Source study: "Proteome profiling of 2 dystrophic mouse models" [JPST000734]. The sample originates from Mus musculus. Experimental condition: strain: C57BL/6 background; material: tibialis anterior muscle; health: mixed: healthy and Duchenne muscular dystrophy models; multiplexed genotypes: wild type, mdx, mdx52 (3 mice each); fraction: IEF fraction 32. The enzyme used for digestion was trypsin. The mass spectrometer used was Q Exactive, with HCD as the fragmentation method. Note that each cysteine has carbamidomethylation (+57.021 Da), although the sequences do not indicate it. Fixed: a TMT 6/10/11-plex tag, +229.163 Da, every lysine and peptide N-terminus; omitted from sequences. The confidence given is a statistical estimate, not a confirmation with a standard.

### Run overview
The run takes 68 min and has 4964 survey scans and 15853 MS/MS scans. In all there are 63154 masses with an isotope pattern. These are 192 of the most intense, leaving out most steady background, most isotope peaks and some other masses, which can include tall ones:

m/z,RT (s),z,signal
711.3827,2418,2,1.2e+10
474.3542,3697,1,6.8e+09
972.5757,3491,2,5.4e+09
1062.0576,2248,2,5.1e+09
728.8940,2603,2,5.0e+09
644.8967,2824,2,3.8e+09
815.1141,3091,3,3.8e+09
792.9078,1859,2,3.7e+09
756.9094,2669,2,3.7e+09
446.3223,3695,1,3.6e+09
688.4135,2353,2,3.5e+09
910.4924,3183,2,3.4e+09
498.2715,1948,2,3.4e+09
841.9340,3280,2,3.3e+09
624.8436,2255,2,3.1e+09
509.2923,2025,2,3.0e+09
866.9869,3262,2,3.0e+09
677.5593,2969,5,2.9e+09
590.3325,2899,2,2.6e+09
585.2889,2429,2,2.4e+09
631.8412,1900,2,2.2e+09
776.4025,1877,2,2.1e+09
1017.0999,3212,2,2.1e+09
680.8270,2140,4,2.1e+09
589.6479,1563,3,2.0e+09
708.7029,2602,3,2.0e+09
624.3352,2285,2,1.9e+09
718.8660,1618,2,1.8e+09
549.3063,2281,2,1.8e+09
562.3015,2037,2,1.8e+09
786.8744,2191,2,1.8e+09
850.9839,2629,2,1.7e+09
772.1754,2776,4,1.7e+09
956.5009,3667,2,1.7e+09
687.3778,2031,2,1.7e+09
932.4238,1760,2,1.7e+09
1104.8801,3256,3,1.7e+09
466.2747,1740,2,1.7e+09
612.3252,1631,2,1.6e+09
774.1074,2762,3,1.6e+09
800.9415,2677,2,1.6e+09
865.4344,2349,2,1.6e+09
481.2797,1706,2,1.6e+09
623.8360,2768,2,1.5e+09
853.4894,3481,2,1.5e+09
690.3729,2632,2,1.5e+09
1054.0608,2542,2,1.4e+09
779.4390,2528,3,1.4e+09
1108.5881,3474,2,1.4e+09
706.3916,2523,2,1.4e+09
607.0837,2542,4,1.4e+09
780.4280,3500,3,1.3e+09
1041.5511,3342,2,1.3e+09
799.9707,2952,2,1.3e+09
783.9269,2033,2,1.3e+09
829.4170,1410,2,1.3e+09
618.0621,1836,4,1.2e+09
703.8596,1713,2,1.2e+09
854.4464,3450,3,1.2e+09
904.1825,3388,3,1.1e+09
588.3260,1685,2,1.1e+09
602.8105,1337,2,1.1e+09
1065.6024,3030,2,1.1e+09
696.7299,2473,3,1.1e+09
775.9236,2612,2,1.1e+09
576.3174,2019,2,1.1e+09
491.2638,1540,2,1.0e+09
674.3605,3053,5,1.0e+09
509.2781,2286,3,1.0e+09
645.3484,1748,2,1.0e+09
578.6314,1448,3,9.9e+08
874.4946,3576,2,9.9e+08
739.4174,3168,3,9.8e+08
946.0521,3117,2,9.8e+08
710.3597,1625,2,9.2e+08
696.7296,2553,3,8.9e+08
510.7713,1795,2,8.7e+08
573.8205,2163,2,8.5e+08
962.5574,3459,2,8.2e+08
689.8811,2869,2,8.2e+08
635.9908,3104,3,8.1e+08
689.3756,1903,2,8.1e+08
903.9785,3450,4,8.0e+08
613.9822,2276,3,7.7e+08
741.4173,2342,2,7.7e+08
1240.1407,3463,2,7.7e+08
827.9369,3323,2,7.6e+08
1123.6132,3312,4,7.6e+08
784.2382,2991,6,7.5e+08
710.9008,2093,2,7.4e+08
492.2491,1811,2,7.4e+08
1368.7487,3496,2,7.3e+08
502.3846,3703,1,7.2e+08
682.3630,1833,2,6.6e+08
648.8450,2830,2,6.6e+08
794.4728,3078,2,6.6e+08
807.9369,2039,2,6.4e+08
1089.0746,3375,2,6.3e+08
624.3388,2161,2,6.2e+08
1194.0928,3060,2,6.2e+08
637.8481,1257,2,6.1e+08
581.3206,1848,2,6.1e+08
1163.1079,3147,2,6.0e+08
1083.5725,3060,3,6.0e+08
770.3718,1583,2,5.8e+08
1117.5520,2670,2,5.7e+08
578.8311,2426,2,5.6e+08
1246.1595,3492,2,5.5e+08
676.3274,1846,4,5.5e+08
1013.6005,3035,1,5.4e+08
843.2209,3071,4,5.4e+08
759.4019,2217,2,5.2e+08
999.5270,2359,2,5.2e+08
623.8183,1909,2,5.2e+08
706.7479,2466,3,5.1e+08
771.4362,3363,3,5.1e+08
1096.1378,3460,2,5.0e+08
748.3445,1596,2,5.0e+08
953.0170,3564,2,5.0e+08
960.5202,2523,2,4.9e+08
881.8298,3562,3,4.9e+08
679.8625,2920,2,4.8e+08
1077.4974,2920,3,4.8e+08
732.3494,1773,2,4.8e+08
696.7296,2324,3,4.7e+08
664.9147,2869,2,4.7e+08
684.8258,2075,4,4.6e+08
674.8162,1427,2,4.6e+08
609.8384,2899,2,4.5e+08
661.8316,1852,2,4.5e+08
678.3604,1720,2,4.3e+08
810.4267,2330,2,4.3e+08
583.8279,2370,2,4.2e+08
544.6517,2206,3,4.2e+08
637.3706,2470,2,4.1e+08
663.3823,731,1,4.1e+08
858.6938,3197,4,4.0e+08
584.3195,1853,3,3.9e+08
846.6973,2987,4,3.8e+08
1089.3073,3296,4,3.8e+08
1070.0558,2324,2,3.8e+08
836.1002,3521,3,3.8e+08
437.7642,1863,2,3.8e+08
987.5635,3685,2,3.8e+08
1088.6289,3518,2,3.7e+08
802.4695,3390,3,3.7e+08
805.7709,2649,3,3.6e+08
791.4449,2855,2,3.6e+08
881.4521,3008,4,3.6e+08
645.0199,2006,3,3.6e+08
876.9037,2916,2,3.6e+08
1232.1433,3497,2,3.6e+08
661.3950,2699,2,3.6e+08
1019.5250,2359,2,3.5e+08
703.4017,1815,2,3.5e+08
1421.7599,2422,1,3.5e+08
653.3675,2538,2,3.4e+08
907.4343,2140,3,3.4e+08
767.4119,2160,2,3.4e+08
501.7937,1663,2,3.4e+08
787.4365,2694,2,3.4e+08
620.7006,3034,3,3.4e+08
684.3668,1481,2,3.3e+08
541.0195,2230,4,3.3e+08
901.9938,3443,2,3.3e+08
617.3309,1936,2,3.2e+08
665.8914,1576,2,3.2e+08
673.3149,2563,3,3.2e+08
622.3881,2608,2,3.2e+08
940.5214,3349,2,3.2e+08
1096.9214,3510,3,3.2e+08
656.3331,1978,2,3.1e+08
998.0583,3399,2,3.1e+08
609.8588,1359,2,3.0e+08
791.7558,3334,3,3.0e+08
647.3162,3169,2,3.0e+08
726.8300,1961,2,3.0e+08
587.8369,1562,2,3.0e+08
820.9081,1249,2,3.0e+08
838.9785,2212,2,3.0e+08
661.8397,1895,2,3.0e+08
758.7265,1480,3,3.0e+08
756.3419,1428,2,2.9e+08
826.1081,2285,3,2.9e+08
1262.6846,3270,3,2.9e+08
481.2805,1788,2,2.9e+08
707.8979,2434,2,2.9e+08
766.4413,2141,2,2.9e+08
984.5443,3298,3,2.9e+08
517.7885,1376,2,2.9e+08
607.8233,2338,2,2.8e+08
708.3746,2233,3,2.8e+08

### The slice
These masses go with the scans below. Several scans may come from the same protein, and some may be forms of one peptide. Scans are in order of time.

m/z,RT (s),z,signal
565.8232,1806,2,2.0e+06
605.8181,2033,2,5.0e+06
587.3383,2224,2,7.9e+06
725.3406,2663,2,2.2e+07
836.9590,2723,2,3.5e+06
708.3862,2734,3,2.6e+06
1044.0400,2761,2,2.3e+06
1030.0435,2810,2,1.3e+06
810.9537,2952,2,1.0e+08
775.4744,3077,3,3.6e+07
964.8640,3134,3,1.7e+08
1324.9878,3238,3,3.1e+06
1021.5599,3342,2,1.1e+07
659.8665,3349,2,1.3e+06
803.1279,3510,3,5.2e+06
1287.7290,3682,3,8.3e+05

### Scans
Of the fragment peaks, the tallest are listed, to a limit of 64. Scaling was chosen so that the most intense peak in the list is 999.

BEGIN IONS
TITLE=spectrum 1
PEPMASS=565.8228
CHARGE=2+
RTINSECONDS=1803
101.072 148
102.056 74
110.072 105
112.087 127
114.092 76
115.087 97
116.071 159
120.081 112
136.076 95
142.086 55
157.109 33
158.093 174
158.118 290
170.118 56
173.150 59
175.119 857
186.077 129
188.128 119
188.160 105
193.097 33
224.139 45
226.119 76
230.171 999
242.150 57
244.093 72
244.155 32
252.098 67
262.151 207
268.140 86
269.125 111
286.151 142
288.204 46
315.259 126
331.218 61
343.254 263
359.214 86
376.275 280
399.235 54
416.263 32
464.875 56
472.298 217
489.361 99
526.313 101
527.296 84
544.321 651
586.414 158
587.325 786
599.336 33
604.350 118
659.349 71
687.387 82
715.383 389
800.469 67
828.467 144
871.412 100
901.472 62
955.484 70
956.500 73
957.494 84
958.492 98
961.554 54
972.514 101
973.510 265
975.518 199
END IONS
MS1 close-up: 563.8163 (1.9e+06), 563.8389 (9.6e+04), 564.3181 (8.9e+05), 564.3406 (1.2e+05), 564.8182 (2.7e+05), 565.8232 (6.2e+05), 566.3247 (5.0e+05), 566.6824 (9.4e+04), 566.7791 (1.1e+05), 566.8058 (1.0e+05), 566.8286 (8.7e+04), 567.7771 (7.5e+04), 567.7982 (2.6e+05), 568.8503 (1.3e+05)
First choice: LEDQLQR
Probability correct: 99%
Identified fragments:
101.072 → immonium Q
102.056 → immonium E
112.087 → immonium R-NH3
157.109 → y1-H2O
158.093 → y1-NH3
175.119 → y1
230.171 → intact tag
242.150 → int QL
244.093 → int DQ
286.151 → y2-NH3
315.259 → a1
343.254 → b1
399.235 → y3-NH3
416.263 → y3
472.298 → b2
526.313 → y4-H2O
527.296 → y4-NH3
544.321 → y4
587.325 → b3
659.349 → y5
687.387 → a4
715.383 → b4
800.469 → a5
828.467 → b5

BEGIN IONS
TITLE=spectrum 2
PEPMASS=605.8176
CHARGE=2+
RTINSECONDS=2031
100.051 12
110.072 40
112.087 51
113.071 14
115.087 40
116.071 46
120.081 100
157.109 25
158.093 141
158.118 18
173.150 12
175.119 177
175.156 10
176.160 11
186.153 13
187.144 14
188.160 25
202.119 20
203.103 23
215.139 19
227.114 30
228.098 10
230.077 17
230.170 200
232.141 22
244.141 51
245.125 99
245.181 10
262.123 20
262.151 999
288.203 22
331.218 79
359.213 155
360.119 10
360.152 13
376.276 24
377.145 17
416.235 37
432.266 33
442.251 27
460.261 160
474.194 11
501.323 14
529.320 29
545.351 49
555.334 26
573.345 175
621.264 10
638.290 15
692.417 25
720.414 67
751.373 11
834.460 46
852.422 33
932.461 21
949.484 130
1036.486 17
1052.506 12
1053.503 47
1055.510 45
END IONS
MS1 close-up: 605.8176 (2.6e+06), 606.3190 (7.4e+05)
First choice: ETLFNDSR
Probability correct: 99%
Identified fragments:
112.087 → immonium R-NH3
120.081 → immonium F
157.109 → y1-H2O
158.093 → y1-NH3
175.119 → y1
187.144 → int TL-CO
215.139 → int TL
230.077 → int ND
230.170 → intact tag
244.141 → y2-H2O
245.125 → y2-NH3
262.151 → y2
331.218 → a1
359.213 → b1
360.152 → y3-NH3
377.145 → int FND
432.266 → a2
442.251 → b2-H2O
460.261 → b2
474.194 → y4-NH3
545.351 → a3
555.334 → b3-H2O
573.345 → b3
621.264 → y5-NH3
638.290 → y5
692.417 → a4
720.414 → b4
751.373 → y6
834.460 → b5
852.422 → y7
932.461 → b6-NH3
949.484 → b6

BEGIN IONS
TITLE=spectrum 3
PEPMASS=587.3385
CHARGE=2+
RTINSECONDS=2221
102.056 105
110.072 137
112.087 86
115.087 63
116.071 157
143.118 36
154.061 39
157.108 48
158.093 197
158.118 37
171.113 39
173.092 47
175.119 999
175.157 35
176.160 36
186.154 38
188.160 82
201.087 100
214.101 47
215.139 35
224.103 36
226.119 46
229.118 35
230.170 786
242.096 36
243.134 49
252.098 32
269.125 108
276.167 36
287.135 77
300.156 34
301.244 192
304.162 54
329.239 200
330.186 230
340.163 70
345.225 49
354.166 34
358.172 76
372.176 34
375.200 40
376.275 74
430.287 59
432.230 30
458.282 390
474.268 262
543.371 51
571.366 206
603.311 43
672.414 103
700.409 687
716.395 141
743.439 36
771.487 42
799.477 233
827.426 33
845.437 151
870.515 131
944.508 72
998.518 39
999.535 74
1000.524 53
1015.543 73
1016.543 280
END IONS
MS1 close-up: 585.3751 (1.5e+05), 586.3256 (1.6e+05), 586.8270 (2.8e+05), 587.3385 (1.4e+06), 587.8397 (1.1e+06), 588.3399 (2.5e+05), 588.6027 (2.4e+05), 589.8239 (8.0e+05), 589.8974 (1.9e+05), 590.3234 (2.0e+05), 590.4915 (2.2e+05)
First choice: VELEVAER
Probability correct: 99%
Identified fragments:
102.056 → immonium E
112.087 → immonium R-NH3
143.118 → int VA-CO
157.108 → y1-H2O
158.093 → y1-NH3
171.113 → int VA
173.092 → int AE-CO
175.119 → y1
201.087 → int AE
215.139 → int EL-CO
229.118 → int EV
230.170 → intact tag
243.134 → int EL
287.135 → y2-NH3
300.156 → int EVA
301.244 → a1
304.162 → y2
329.239 → b1
354.166 → int ELE-H2O
358.172 → y3-NH3
372.176 → int ELE
375.200 → y3
430.287 → a2
458.282 → b2
474.268 → y4
543.371 → a3
571.366 → b3
603.311 → y5
672.414 → a4
700.409 → b4
716.395 → y6
771.487 → a5
799.477 → b5
827.426 → y7-H2O
845.437 → y7
870.515 → b6

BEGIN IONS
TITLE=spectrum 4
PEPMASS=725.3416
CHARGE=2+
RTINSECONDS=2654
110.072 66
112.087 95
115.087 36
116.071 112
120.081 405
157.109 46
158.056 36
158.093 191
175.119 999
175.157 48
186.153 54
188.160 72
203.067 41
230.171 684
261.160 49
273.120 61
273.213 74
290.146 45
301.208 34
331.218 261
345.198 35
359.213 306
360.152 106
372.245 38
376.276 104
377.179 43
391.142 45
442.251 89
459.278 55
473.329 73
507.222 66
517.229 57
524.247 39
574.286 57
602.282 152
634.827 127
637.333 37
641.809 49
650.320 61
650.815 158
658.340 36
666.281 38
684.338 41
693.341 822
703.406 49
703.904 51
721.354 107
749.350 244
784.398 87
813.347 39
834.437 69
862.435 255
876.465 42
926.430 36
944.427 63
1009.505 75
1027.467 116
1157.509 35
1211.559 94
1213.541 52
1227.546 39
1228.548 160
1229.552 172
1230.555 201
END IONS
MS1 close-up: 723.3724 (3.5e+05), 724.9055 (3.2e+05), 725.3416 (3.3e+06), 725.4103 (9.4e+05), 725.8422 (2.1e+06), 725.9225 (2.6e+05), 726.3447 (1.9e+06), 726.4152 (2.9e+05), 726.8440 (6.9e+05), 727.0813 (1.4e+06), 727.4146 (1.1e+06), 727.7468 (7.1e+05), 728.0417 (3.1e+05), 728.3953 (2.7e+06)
First choice: EM[+15.9949]CFLFSDR
Probability correct: 99%
Identified fragments:
112.087 → immonium R-NH3
120.081 → immonium F
157.109 → y1-H2O
158.093 → y1-NH3
175.119 → y1
230.171 → intact tag
273.120 → y2-NH3
290.146 → y2
331.218 → a1
359.213 → b1
360.152 → y3-NH3
377.179 → y3
442.251 → b2-CH4SO
507.222 → y4-NH3
524.247 → y4
602.282 → b3-CH4SO
637.333 → y5
666.281 → b3
693.341 → precursor-CH4SO^2
749.350 → b4-CH4SO
784.398 → y6
813.347 → b4
862.435 → b5-CH4SO
926.430 → b5
944.427 → y7
1009.505 → b6-CH4SO
1027.467 → y8-CH4SO
1211.559 → b8-CH4SO

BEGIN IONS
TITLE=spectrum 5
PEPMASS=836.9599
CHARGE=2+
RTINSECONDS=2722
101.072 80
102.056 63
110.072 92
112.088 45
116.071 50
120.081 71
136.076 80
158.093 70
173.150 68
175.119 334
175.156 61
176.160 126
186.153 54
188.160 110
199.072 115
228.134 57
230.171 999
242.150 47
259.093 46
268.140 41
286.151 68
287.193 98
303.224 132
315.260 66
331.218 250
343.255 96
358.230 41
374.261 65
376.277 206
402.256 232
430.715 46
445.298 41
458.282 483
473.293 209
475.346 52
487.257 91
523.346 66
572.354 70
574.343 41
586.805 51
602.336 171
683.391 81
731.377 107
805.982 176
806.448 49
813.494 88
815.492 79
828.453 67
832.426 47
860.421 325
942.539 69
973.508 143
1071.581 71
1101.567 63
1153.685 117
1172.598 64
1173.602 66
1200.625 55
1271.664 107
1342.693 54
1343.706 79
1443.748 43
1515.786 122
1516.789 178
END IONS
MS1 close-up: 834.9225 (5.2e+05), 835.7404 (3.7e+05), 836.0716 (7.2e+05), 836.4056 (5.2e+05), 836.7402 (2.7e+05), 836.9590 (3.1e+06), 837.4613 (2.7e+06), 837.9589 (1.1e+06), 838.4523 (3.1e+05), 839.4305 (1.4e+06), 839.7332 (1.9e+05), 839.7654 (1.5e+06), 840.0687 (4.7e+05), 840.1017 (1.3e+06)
First choice: TAAEEELQAVVQR
Probability correct: 99%
Identified fragments:
101.072 → immonium Q
102.056 → immonium E
112.088 → immonium R-NH3
158.093 → y1-NH3
175.119 → y1
230.171 → intact tag
286.151 → y2-NH3
303.224 → a1
331.218 → b1
374.261 → a2
402.256 → b2
445.298 → a3
473.293 → b3
572.354 → y5
574.343 → a4
602.336 → b4
683.391 → y6-NH3
731.377 → b5
813.494 → y7
828.453 → precursor-NH3^2
832.426 → a6
860.421 → b6
942.539 → y8
973.508 → b7
1071.581 → y9
1101.567 → b8
1172.598 → b9
1173.602 → b9 13C
1200.625 → y10
1271.664 → b10
1342.693 → y12
1343.706 → y12 13C

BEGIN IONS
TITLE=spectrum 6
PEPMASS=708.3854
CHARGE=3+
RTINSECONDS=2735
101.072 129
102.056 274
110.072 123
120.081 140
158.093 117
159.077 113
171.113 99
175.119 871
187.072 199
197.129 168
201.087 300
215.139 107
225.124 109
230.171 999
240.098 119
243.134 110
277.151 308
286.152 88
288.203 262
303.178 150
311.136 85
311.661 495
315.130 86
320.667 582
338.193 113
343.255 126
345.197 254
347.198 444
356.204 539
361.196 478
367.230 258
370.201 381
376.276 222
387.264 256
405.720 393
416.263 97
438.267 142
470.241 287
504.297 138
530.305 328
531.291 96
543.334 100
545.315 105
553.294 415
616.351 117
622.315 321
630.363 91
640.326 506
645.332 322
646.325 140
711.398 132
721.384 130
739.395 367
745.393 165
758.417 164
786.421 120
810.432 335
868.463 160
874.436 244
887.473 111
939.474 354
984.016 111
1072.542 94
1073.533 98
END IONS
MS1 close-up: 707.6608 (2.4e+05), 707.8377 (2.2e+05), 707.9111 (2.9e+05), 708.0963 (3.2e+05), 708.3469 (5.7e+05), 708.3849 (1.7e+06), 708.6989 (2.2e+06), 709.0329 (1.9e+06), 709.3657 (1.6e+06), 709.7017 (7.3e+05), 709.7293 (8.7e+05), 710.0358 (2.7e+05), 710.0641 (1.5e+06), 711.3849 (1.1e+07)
First choice: DLSAEELEAFQKER
Probability correct: 90%
Identified fragments:
101.072 → immonium Q
102.056 → immonium E
120.081 → immonium F
158.093 → y1-NH3
175.119 → y1
230.171 → intact tag
286.152 → y2-H2O
345.197 → b1
504.297 → y6^2
545.315 → b3
616.351 → b4
745.393 → b5
874.436 → b6

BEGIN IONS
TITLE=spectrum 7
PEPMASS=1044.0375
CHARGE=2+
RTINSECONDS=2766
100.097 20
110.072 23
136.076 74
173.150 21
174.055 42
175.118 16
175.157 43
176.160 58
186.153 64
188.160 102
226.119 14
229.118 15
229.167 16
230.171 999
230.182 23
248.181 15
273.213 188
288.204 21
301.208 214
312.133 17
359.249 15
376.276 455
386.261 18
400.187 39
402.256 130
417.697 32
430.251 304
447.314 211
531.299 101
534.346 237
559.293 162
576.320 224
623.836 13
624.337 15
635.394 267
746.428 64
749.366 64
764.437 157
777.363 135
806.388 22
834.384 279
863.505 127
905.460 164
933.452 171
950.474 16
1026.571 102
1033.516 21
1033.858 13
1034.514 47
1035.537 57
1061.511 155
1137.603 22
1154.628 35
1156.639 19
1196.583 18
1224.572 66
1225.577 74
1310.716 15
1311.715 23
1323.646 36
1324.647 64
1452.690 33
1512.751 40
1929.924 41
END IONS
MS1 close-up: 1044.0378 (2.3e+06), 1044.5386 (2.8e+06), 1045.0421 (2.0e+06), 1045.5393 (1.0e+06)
First choice: AEEW[+31.9898]GVQYVETSAK
Probability correct: 90%
Identified fragments:
136.076 → immonium Y
229.118 → int VE
230.171 → intact tag
273.213 → a1
301.208 → b1
359.249 → y1-NH3
376.276 → y1
402.256 → a2
430.251 → b2
447.314 → y2
531.299 → a3
534.346 → y3
559.293 → b3
635.394 → y4
746.428 → y5-H2O
749.366 → a4
764.437 → y5
777.363 → b4
806.388 → a5
834.384 → b5
863.505 → y6
905.460 → a6
933.452 → b6
1026.571 → y7
1033.516 → a7
1035.537 → precursor-NH3^2
1061.511 → b7
1137.603 → y8-NH3
1154.628 → y8
1196.583 → a8
1224.572 → b8
1225.577 → b8 13C
1310.716 → y10
1311.715 → y10 13C
1323.646 → b9
1452.690 → b10

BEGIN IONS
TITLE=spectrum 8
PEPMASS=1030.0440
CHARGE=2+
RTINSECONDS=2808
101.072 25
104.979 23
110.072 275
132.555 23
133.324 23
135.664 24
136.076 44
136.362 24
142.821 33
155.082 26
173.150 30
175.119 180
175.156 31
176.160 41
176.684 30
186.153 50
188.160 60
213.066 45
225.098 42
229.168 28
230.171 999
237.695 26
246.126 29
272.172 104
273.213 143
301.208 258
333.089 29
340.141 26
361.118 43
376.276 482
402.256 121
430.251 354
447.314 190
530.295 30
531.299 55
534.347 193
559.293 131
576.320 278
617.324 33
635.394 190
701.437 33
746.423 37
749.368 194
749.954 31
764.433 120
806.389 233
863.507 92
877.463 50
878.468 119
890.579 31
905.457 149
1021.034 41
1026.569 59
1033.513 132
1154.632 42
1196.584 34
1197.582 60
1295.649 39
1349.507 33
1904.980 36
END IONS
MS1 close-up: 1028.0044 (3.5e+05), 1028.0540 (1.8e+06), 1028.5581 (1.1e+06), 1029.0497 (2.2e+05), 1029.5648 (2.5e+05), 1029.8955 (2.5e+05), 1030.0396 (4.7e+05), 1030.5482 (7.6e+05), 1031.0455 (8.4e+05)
Against scan 7, the neutral mass is about 27.99 Da lighter. Recurring here: that scan's y1, y2, y3, y4, y5, y6, y7 and y8. Shifted by that mass: scan 7's b4 to 749.368, b5 to 806.389, b6 to 905.457, b7 to 1033.513, b8 to 1196.584.
First choice: AEEW[+3.9949]GVQYVETSAK
Probability correct: 90%
Identified fragments:
101.072 → immonium Q
136.076 → immonium Y
230.171 → intact tag
273.213 → a1
301.208 → b1
376.276 → y1
402.256 → a2
430.251 → b2
447.314 → y2
531.299 → a3
534.347 → y3
559.293 → b3
635.394 → y4
746.423 → y5-H2O
749.368 → b4
764.433 → y5
806.389 → b5
863.507 → y6
877.463 → a6
905.457 → b6
1021.034 → precursor-H2O^2
1026.569 → y7
1033.513 → b7
1154.632 → y8
1196.584 → b8
1295.649 → b9

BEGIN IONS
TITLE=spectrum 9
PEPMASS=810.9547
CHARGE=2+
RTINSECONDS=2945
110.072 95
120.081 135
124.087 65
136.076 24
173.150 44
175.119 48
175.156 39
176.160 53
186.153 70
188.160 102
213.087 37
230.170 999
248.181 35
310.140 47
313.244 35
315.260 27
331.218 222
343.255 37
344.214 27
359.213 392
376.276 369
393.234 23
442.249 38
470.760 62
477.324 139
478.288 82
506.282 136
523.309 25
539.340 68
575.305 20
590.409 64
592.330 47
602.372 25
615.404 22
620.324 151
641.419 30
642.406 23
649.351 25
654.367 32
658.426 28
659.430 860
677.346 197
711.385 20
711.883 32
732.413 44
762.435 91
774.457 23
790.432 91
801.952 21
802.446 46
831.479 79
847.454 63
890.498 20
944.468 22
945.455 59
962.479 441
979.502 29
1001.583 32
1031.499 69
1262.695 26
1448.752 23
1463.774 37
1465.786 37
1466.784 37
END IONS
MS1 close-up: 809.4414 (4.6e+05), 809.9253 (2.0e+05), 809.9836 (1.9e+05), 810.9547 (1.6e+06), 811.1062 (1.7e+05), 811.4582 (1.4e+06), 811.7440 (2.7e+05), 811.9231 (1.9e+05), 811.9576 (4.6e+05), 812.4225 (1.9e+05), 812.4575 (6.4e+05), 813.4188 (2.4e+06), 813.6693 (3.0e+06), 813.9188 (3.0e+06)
First choice: EFNEKTK and a potassium ion in place of a proton (+37.956 Da), position not fixed by the fragments
Probability correct: 90%
Identified fragments:
120.081 → immonium F
230.170 → intact tag
331.218 → a1
359.213 → b1
376.276 → y1
477.324 → y2
478.288 → a2
506.282 → b2
592.330 → a3
620.324 → b3
801.952 → precursor-H2O^2
802.446 → precursor-NH3^2
1001.583 → y4
1262.695 → y6

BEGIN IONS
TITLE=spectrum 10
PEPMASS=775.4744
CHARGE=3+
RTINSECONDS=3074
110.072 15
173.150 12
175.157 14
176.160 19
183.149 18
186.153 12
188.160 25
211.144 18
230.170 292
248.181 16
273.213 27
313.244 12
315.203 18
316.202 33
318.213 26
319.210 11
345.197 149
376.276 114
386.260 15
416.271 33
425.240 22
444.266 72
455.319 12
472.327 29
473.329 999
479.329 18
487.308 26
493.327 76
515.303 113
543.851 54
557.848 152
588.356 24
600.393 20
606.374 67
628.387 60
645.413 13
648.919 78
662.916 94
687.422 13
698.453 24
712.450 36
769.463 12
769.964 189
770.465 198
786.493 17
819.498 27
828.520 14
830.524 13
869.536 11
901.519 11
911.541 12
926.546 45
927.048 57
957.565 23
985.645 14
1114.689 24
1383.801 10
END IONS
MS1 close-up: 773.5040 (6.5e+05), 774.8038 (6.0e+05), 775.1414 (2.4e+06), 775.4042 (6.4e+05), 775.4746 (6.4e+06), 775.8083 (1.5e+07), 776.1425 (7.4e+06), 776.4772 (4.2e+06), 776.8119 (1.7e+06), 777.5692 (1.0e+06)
First choice: DVAIKEPLVDVVDPK
Probability correct: 99%
Identified fragments:
183.149 → int PL-CO
211.144 → int PL
230.170 → intact tag
345.197 → b1
376.276 → y1
416.271 → a2
425.240 → int PLVD
444.266 → b2
455.319 → y2-H2O
473.329 → y2
487.308 → a3
493.327 → b5^2
515.303 → b3
557.848 → b6^2
588.356 → y3
600.393 → a4
606.374 → b7^2
628.387 → b4
662.916 → b8^2
687.422 → y4
712.450 → b9^2
769.463 → precursor-H2O^3
769.964 → b10^2
770.465 → b10^2 13C
786.493 → y5
819.498 → b11^2
901.519 → y6
926.546 → b13^2
927.048 → b13^2 13C
985.645 → b5
1114.689 → b6

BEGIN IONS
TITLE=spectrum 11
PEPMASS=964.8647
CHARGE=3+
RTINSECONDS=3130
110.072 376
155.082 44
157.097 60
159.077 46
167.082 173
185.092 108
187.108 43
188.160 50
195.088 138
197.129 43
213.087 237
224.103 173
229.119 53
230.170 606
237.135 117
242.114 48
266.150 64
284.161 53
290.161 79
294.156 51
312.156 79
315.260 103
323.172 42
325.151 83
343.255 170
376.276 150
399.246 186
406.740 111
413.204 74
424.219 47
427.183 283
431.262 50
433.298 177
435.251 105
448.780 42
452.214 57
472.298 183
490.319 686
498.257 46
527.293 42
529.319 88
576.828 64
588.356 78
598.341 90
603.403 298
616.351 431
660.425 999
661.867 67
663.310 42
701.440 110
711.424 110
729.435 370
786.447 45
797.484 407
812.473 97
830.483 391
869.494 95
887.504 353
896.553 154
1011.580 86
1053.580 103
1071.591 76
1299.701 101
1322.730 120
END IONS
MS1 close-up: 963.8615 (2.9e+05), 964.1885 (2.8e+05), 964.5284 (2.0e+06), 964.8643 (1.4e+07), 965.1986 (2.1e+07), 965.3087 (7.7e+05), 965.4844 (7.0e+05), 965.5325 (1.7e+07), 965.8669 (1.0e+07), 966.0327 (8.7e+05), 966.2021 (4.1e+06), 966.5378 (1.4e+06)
First choice: IEGSITGPSVEIGTPDVDVHGLGGK
Probability correct: 99%
Identified fragments:
110.072 → immonium H
155.082 → int GP
157.097 → int PS-CO
159.077 → int TG
167.082 → int PS-H2O
185.092 → int PS
187.108 → int SV
195.088 → int HG
213.087 → int PD
224.103 → int GPS-H2O
229.119 → int VE
230.170 → intact tag
237.135 → int VH
242.114 → int GPS
266.150 → int PSV-H2O
284.161 → int PSV
294.156 → int VHG
312.156 → int PDV
315.260 → a1
343.255 → b1
376.276 → y1
399.246 → y6^2
413.204 → int PSVE
427.183 → int PDVD
433.298 → y2
448.780 → y7^2
472.298 → b2
490.319 → y3
529.319 → b3
588.356 → a4
598.341 → b4-H2O
603.403 → y4
616.351 → b4
660.425 → y5
661.867 → y11^2
663.310 → int PDVDVH
701.440 → a5
711.424 → b5-H2O
729.435 → b5
797.484 → y6
812.473 → b6-H2O
830.483 → b6
869.494 → b7-H2O
887.504 → b7
896.553 → y7
1011.580 → y8
1053.580 → b9-H2O
1071.591 → b9
1299.701 → b11
1322.730 → y11

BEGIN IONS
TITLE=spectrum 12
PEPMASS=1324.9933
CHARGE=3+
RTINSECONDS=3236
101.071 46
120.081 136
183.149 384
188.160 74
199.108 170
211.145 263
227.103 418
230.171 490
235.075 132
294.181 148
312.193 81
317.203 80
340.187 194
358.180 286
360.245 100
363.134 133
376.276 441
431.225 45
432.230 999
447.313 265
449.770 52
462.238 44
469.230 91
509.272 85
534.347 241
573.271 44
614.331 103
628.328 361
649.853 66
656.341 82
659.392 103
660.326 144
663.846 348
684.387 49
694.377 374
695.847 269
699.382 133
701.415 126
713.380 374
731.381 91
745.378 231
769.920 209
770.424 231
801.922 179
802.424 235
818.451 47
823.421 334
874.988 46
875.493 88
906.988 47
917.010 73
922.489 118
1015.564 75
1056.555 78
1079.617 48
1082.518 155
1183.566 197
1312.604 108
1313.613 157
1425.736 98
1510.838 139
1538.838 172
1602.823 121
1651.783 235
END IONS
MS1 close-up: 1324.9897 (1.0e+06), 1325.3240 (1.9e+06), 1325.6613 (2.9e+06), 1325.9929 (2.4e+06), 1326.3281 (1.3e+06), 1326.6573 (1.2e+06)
First choice: SDLRPGSTM[+15.9949]EAVLPIM[+15.9949]SQFPEIETCVECSAK
Probability correct: 98%
Identified fragments:
101.071 → immonium Q
120.081 → immonium F
183.149 → int LP-CO
199.108 → int PE-CO
211.145 → int LP
227.103 → int PE
230.171 → intact tag
235.075 → int M[+15.9949]S
317.203 → b1
340.187 → int PEI
358.180 → int PIM[+15.9949]
363.134 → int M[+15.9949]SQ
376.276 → y1
432.230 → b2
447.313 → y2
469.230 → int PEIE
534.347 → y3
573.271 → int PIM[+15.9949]SQ
660.326 → b10^2
684.387 → b4-NH3
694.377 → y4
695.847 → b11^2
701.415 → b4
745.378 → b12^2
801.922 → b13^2
802.424 → b13^2 13C
823.421 → y5
906.988 → b15^2
922.489 → y6
1082.518 → y7
1183.566 → y8
1312.604 → y9
1313.613 → y9 13C
1538.838 → b13-CH4SO
1602.823 → b13
1651.783 → y12

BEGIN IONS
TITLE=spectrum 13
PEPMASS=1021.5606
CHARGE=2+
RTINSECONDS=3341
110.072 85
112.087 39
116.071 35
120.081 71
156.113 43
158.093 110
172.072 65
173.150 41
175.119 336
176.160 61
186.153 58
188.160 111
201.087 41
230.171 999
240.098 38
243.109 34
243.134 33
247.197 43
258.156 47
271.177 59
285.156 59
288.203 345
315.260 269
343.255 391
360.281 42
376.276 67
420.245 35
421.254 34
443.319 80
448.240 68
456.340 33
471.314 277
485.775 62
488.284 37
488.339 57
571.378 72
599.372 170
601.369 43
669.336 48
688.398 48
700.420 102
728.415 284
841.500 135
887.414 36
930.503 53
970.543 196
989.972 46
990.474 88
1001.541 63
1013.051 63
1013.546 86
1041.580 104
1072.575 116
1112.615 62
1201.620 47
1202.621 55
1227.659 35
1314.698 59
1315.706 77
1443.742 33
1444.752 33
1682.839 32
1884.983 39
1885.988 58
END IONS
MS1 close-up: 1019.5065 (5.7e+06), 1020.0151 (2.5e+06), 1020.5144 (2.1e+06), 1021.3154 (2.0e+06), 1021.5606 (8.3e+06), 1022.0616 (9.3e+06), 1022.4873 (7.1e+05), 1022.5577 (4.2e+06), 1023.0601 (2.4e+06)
First choice: LQQELEAANQSLAELR
Probability correct: 99%
Identified fragments:
112.087 → immonium R-NH3
158.093 → y1-NH3
175.119 → y1
201.087 → int EA
230.171 → intact tag
243.109 → int NQ
243.134 → int EL
271.177 → y2-NH3
288.203 → y2
315.260 → a1
343.255 → b1
443.319 → a2
471.314 → b2
488.284 → y4
571.378 → a3
599.372 → b3
601.369 → y5
688.398 → y6
700.420 → a4
728.415 → b4
841.500 → b5
930.503 → y8
970.543 → b6
1001.541 → y9
1013.051 → precursor-NH3^2
1013.546 → precursor-NH3^2 13C
1041.580 → b7
1072.575 → y10
1112.615 → b8
1201.620 → y11
1202.621 → y11 13C
1314.698 → y12
1315.706 → y12 13C
1443.742 → y13
1444.752 → y13 13C
1682.839 → y15-NH3

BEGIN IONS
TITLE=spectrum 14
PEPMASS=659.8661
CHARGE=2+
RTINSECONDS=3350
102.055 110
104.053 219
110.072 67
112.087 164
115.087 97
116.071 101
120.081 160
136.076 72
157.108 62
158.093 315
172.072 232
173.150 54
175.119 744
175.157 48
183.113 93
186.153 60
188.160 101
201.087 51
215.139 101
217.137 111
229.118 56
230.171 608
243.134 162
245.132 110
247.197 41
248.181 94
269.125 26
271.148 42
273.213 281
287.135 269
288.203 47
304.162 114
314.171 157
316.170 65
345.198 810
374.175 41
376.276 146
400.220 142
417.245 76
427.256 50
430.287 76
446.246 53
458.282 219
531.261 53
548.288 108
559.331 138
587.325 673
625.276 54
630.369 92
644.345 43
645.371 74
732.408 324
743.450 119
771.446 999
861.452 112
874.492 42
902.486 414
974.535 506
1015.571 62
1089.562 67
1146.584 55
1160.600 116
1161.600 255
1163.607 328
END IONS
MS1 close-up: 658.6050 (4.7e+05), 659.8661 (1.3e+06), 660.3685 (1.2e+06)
First choice: unidentified

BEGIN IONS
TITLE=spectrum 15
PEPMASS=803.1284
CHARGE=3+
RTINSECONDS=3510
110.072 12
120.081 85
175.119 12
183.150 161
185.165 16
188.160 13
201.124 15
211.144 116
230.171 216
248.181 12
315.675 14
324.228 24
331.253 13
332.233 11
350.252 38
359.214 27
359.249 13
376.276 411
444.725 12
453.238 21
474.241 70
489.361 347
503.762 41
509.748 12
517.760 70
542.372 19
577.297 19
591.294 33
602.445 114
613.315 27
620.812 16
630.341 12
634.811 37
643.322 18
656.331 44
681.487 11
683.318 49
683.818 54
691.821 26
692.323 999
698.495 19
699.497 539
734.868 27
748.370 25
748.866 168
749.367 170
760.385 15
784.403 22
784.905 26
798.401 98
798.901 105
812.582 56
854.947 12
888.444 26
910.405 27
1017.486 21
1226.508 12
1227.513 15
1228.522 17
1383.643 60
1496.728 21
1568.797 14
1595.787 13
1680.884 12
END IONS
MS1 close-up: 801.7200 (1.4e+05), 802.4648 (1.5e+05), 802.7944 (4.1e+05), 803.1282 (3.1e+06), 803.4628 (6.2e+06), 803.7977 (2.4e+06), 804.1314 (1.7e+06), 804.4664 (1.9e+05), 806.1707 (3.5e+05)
First choice: EDRFQEFSDIVIPLIK
Probability correct: 99%
Identified fragments:
120.081 → immonium F
183.150 → int IP-CO
211.144 → int IP
230.171 → intact tag
315.675 → b3^2
324.228 → int IPL
350.252 → y4^2
359.214 → b1
359.249 → y1-NH3
376.276 → y1
444.725 → b5-NH3^2
453.238 → b5^2
474.241 → b2
489.361 → y2
517.760 → b6^2
591.294 → b7^2
602.445 → y3
613.315 → b3-NH3
630.341 → b3
634.811 → b8^2
681.487 → y4-H2O
683.318 → b9-H2O^2
683.818 → b9-H2O^2 13C
692.323 → b9^2
699.497 → y4
748.866 → b10^2
749.367 → b10^2 13C
760.385 → b4-NH3
798.401 → b11^2
798.901 → b11^2 13C
812.582 → y5
854.947 → b12^2
888.444 → b5-NH3
1017.486 → b6-NH3
1383.643 → b9
1496.728 → b10
1595.787 → b11

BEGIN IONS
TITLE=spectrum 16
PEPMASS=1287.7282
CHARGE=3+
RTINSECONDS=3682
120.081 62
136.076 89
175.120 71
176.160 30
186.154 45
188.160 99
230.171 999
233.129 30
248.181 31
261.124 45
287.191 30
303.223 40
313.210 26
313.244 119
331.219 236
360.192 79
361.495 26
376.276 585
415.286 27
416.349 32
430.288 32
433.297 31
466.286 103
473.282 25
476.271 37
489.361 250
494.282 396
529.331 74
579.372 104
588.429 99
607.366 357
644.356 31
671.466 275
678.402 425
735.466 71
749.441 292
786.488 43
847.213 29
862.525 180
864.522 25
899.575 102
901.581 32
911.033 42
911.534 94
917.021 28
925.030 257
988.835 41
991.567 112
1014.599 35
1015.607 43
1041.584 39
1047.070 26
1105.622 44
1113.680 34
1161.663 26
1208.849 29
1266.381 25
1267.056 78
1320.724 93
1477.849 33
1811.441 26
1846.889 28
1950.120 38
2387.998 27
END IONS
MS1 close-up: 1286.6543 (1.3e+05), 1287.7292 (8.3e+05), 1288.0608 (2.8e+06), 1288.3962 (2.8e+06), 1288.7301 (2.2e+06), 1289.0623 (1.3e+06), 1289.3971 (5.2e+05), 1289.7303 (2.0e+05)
First choice: TYLAALETLDNGKPYVISYLVDLDM[+15.9949]VLK
Probability correct: 90%
Identified fragments:
136.076 → immonium Y
230.171 → intact tag
233.129 → int PY-CO
261.124 → int PY
303.223 → a1
331.219 → b1
360.192 → int PYV
376.276 → y1
415.286 → int GK
466.286 → a2
473.282 → y6-H2O^2
476.271 → b2-H2O
489.361 → y2
494.282 → b2
529.331 → int NGK
579.372 → a3
588.429 → y3
607.366 → b3
644.356 → int DNGK
671.466 → y4-CH4SO
678.402 → b4
735.466 → y4
749.441 → b5
786.488 → y5-CH4SO
862.525 → b6
899.575 → y6-CH4SO
925.030 → b13^2
991.567 → b7
1014.599 → y7-CH4SO
1015.607 → y7-CH4SO 13C
1113.680 → y8-CH4SO
1320.724 → b10

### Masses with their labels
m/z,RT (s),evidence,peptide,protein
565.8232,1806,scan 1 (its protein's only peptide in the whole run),LEDQLQR,Mospd2 (rests on one peptide)
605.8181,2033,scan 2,ETLFNDSR,Gripap1
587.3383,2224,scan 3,VELEVAER,Golgb1
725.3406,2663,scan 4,EM[+15.9949]CFLFSDR,Adsl
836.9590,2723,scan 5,TAAEEELQAVVQR,Golgb1
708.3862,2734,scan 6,DLSAEELEAFQKER,Mrpl11
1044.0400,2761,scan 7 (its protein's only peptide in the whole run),AEEW[+31.9898]GVQYVETSAK,Ralb (rests on one peptide)
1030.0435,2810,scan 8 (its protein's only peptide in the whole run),AEEW[+3.9949]GVQYVETSAK,Ralb (rests on one peptide)
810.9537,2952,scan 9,"EFNEKTK and a potassium ion in place of a proton (+37.956 Da), position not fixed by the fragments",Mrpl11
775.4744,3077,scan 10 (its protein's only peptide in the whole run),DVAIKEPLVDVVDPK,Prmt1 (rests on one peptide)
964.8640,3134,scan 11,IEGSITGPSVEIGTPDVDVHGLGGK,Ahnak
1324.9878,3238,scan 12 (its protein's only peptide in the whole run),SDLRPGSTM[+15.9949]EAVLPIM[+15.9949]SQFPEIETCVECSAK,Rhot2 (rests on one peptide)
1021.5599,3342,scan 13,LQQELEAANQSLAELR,Gripap1
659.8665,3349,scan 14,unknown,-
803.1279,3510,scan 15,EDRFQEFSDIVIPLIK,Ecpas
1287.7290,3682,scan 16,TYLAALETLDNGKPYVISYLVDLDM[+15.9949]VLK,Aldh2

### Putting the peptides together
- Scans 2 and 13: 2 peptides of GRIP1-associated protein 1 (Gripap1, Q8VD04). These scans cover residues 246-253 and 277-292 of its 806 residues.
- Scans 3 and 5: 2 peptides of Golgb1 protein (Golgb1, B2RWW2). These scans cover residues 332-339 and 1078-1090 of its 3238 residues.
- Scans 6 and 9: 2 peptides of Large ribosomal subunit protein uL11m (Mrpl11, Q9CQF0). These scans cover residues 52-58 and 158-171 of its 192 residues.